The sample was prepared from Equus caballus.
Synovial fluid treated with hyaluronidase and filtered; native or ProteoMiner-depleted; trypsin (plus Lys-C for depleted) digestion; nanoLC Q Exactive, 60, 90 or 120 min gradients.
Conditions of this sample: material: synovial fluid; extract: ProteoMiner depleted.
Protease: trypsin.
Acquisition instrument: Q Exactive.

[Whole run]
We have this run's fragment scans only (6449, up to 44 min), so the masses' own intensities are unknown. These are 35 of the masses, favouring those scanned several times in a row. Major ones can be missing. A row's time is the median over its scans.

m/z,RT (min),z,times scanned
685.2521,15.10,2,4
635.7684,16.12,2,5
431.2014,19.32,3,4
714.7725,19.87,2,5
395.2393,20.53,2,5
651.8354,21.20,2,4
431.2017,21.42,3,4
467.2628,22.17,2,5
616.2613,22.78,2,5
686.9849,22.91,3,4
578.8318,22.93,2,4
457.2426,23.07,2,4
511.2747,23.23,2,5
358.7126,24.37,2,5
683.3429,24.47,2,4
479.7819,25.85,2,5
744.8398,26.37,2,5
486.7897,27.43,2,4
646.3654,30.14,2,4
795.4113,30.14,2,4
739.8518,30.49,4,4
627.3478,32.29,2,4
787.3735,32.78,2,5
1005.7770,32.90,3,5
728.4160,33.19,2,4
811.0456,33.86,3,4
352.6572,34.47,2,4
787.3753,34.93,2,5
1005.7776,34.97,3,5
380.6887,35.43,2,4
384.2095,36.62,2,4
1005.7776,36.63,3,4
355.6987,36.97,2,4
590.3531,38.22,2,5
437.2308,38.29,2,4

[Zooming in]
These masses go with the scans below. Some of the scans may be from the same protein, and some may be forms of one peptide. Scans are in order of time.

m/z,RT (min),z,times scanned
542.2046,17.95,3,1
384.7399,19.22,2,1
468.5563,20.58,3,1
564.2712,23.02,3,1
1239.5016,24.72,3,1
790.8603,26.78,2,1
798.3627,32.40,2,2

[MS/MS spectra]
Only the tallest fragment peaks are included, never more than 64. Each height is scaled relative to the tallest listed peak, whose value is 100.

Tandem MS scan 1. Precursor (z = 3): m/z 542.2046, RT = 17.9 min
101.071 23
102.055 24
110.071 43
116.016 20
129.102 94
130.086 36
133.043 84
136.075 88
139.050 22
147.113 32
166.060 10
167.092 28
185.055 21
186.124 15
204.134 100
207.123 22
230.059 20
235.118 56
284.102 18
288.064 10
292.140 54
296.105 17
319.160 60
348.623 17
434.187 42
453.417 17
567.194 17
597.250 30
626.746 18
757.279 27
Ranked matches:
1) C(+57.02)DPH(+57.02)EATC(+57.02)YDDGK (weak, 55%)
2) (+57.02)-C(+57.02)DPHEATC(+57.02)YDDGK (very weak, 15%)
Positional isomers that this scan does not fully resolve.
Protein: Fibronectin (FN1, Q28377), if the peptide is right
Peak assignments for the first candidate: 102.055 imm. E, 110.071 imm. H, 129.102 y1-H2O, 130.086 y1-NH3, 133.043 a1, 136.075 imm. Y, 147.113 y1, 186.124 y2-H2O, 204.134 y2, 284.102 b4(2+), 292.140 int(PH(+57.02)), 319.160 y3, 348.623 b5(2+), 434.187 y4, 567.194 b4, 597.250 y5, 626.746 y10(2+), 757.279 y6

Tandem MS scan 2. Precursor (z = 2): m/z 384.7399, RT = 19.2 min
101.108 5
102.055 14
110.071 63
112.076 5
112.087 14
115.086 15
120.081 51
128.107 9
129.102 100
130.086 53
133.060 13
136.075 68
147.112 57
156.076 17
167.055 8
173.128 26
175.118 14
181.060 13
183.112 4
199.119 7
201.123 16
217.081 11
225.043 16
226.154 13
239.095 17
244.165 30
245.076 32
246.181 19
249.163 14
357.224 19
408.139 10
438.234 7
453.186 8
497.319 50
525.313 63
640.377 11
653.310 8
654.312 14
Ranked matches: not identified

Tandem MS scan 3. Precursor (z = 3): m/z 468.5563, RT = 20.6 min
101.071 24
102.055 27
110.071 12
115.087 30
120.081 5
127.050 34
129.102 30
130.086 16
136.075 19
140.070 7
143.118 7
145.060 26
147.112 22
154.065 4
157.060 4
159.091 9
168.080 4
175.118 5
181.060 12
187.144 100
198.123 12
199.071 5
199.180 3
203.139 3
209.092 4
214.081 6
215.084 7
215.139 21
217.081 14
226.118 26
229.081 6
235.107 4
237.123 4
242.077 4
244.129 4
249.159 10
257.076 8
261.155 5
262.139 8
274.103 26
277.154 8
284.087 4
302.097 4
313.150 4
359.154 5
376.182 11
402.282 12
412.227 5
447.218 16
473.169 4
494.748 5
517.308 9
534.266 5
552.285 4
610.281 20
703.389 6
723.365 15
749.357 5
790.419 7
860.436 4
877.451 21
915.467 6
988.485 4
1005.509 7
Ranked matches:
1) GDEPQSSWDRVK (very strong, 99%)
Protein: Apolipoprotein A-I (APOA1, A0A9L0RR06)
Peak assignments: 101.071 imm. Q, 102.055 imm. E, 129.102 y1-H2O, 130.086 y1-NH3, 145.060 a2, 147.112 y1, 159.091 imm. W, 274.103 a3, 284.087 b3-H2O, 302.097 b3, 313.150 int(PQS), 402.282 y3, 494.748 y8-NH3(2+), 517.308 y4, 703.389 y5, 790.419 y6, 877.451 y7, 988.485 y8-NH3, 1005.509 y8

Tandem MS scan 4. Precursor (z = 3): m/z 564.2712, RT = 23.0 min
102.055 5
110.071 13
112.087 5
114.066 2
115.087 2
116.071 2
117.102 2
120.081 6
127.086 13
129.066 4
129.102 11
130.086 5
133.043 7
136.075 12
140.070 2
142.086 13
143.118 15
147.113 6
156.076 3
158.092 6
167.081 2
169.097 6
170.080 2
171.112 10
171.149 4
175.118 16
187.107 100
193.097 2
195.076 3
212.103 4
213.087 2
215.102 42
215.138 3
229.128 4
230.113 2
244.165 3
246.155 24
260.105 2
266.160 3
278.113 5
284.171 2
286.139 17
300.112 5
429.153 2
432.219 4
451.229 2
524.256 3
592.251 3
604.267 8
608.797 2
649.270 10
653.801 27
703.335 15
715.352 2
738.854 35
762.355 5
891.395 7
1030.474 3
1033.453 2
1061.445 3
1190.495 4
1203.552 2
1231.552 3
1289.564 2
Ranked matches:
1) DVAVVC(+57.02)RELGC(+57.02)GEAR (very strong, 99%)
Protein: CD5 molecule like (CD5L, A0A9L0TP99)
Peak assignments: 102.055 imm. E, 112.087 imm. R-NH3, 133.043 imm. C(cam), 143.118 int(VA-CO), 158.092 y1-NH3, 171.112 int(VA), 175.118 y1, 187.107 a2, 215.102 b2, 229.128 y2-NH3, 246.155 y2, 260.105 int(VC(+57.02)), 286.139 b3, 432.219 y4, 524.256 y9(2+), 592.251 y5, 604.267 y10(2+), 649.270 y6, 653.801 y11(2+), 703.335 y12(2+), 738.854 y13(2+), 762.355 y7, 891.395 y8, 1030.474 y9-NH3, 1190.495 y10-NH3, 1289.564 y11-NH3

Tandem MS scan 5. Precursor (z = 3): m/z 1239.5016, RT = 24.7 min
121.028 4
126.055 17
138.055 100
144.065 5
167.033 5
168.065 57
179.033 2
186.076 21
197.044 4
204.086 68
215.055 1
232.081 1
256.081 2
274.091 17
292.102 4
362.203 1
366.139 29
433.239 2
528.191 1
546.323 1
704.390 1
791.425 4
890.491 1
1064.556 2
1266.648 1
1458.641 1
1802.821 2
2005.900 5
Ranked matches:
1) DFN(+1913.68)C(+57.02)TTSSVSSALANTK (strong, 90%)
Protein: Histidine-rich glycoprotein (hrg, A0A915VF08)
Peak assignments: 138.055 oxonium HexNAc fragment, 144.065 oxonium HexNAc fragment, 168.065 oxonium HexNAc-2H2O, 186.076 oxonium HexNAc-H2O, 204.086 oxonium HexNAc, 274.091 oxonium NeuAc-H2O, 292.102 oxonium NeuAc, 362.203 y3, 366.139 oxonium HexHexNAc, 433.239 y4, 528.191 oxonium Hex2HexNAc, 546.323 y5, 704.390 y7, 791.425 y8, 890.491 y9, 1064.556 y11, 1266.648 y13, 1802.821 Y0, 2005.900 Y1

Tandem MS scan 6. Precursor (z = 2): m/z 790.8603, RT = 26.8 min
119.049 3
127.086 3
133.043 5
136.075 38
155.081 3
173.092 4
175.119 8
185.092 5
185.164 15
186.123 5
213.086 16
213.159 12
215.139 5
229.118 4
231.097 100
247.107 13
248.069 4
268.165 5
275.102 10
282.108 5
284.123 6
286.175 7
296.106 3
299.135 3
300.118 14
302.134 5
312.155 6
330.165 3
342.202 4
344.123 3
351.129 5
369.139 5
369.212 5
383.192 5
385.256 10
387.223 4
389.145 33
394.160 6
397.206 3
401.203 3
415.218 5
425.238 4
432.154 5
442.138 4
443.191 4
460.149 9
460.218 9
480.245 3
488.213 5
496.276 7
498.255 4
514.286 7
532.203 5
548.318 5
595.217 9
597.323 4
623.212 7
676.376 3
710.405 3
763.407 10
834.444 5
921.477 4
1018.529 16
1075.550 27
Ranked matches:
1) IVETALTPDSC(+57.02)YPD (strong, 90%)
Protein: Joining chain of multimeric IgA and IgM (A0A9L0RV55)
Peak assignments: 133.043 imm. C(cam), 136.075 imm. Y, 185.164 a2, 213.086 y2-H2O, 213.159 b2, 231.097 y2, 268.165 int(TAL-H2O), 282.108 int(PDS-H2O), 284.123 int(ETA-H2O), 286.175 int(TAL), 300.118 int(PDS), 302.134 int(ETA), 312.155 int(VET-H2O), 330.165 int(VET), 342.202 b3, 387.223 int(TALT), 394.160 y3, 401.203 int(VETA), 415.218 int(ETAL), 425.238 b4-H2O, 460.149 int(PDSC(+57.02)), 496.276 b5-H2O, 514.286 b5, 623.212 y5-H2O, 710.405 b7-H2O

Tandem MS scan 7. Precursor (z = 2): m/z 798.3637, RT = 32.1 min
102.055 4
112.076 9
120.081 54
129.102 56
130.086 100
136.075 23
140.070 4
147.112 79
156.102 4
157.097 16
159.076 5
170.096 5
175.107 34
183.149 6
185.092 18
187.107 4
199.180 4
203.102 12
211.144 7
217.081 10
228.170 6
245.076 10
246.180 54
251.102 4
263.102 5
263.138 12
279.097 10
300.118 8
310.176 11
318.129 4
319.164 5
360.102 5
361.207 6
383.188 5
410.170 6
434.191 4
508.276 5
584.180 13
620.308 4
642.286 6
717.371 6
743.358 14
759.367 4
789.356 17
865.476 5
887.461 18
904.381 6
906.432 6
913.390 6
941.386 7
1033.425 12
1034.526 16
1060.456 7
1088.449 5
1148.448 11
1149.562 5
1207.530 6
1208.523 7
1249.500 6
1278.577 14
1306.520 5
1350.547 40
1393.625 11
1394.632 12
Ranked matches:
1) TTDEDFPLFFDVK and a sodium ion in place of a proton (+21.982 Da), position not fixed by the fragments (strong, 90%)
Protein: Prothrombin (F2, F7BFJ1)
Peak assignments: 102.055 imm. E, 120.081 imm. F, 129.102 y1-H2O, 130.086 y1-NH3, 147.112 y1, 175.107 a2, 183.149 int(PL-CO), 185.092 b2-H2O, 203.102 b2, 211.144 int(PL), 217.081 int(TD), 228.170 y2-H2O, 245.076 int(DE), 246.180 y2, 263.102 int(FD), 300.118 b3-H2O, 318.129 b3, 361.207 y3, 410.170 int(FFD), 508.276 y4, 584.180 b5, 620.308 int(PLFFD), 789.356 prec-H2O(2+), 865.476 y7, 913.390 a8, 941.386 b8, 1060.456 a9, 1088.449 b9, 1149.562 y9, 1350.547 b11, 1393.625 y11, 1394.632 y11 iso1

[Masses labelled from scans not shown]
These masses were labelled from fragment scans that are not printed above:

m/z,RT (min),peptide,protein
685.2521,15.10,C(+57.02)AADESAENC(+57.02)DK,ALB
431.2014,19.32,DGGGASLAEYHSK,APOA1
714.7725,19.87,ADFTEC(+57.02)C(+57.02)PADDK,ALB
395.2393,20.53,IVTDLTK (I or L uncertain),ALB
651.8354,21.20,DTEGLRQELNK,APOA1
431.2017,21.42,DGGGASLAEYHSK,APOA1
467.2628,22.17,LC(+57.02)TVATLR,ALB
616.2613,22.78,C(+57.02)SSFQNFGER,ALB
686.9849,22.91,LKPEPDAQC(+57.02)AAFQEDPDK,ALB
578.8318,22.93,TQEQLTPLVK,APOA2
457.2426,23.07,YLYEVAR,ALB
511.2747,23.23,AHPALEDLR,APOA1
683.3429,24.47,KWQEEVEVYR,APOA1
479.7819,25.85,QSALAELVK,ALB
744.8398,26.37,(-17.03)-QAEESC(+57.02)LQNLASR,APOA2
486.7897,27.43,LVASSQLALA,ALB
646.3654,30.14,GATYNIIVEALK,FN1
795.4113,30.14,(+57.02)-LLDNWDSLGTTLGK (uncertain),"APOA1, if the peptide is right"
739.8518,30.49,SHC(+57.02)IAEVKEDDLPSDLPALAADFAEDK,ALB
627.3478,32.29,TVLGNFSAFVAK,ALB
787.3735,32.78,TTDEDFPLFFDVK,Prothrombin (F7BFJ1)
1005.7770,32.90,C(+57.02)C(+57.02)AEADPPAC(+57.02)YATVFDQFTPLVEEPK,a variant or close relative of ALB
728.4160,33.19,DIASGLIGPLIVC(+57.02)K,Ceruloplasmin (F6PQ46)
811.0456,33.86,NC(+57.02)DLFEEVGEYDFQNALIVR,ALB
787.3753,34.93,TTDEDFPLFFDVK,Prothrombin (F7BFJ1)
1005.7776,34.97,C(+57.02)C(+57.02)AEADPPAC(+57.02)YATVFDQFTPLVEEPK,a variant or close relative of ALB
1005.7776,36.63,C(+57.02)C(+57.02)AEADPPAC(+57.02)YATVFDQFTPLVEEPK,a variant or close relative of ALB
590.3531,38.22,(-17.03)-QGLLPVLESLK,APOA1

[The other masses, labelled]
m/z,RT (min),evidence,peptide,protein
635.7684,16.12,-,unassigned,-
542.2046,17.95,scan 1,C(+57.02)DPH(+57.02)EATC(+57.02)YDDGK (uncertain),"FN1, if the peptide is right"
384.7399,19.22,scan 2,unassigned,-
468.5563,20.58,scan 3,GDEPQSSWDRVK,APOA1
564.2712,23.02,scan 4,DVAVVC(+57.02)RELGC(+57.02)GEAR,CD5L
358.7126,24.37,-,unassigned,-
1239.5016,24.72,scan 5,DFN(+1913.68)C(+57.02)TTSSVSSALANTK,hrg
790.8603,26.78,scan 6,IVETALTPDSC(+57.02)YPD,Joining chain of multimeric IgA and IgM (A0A9L0RV55)
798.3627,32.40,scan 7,TTDEDFPLFFDVK + a sodium ion in place of a proton (+21.982 Da) (site open),Prothrombin (F7BFJ1)
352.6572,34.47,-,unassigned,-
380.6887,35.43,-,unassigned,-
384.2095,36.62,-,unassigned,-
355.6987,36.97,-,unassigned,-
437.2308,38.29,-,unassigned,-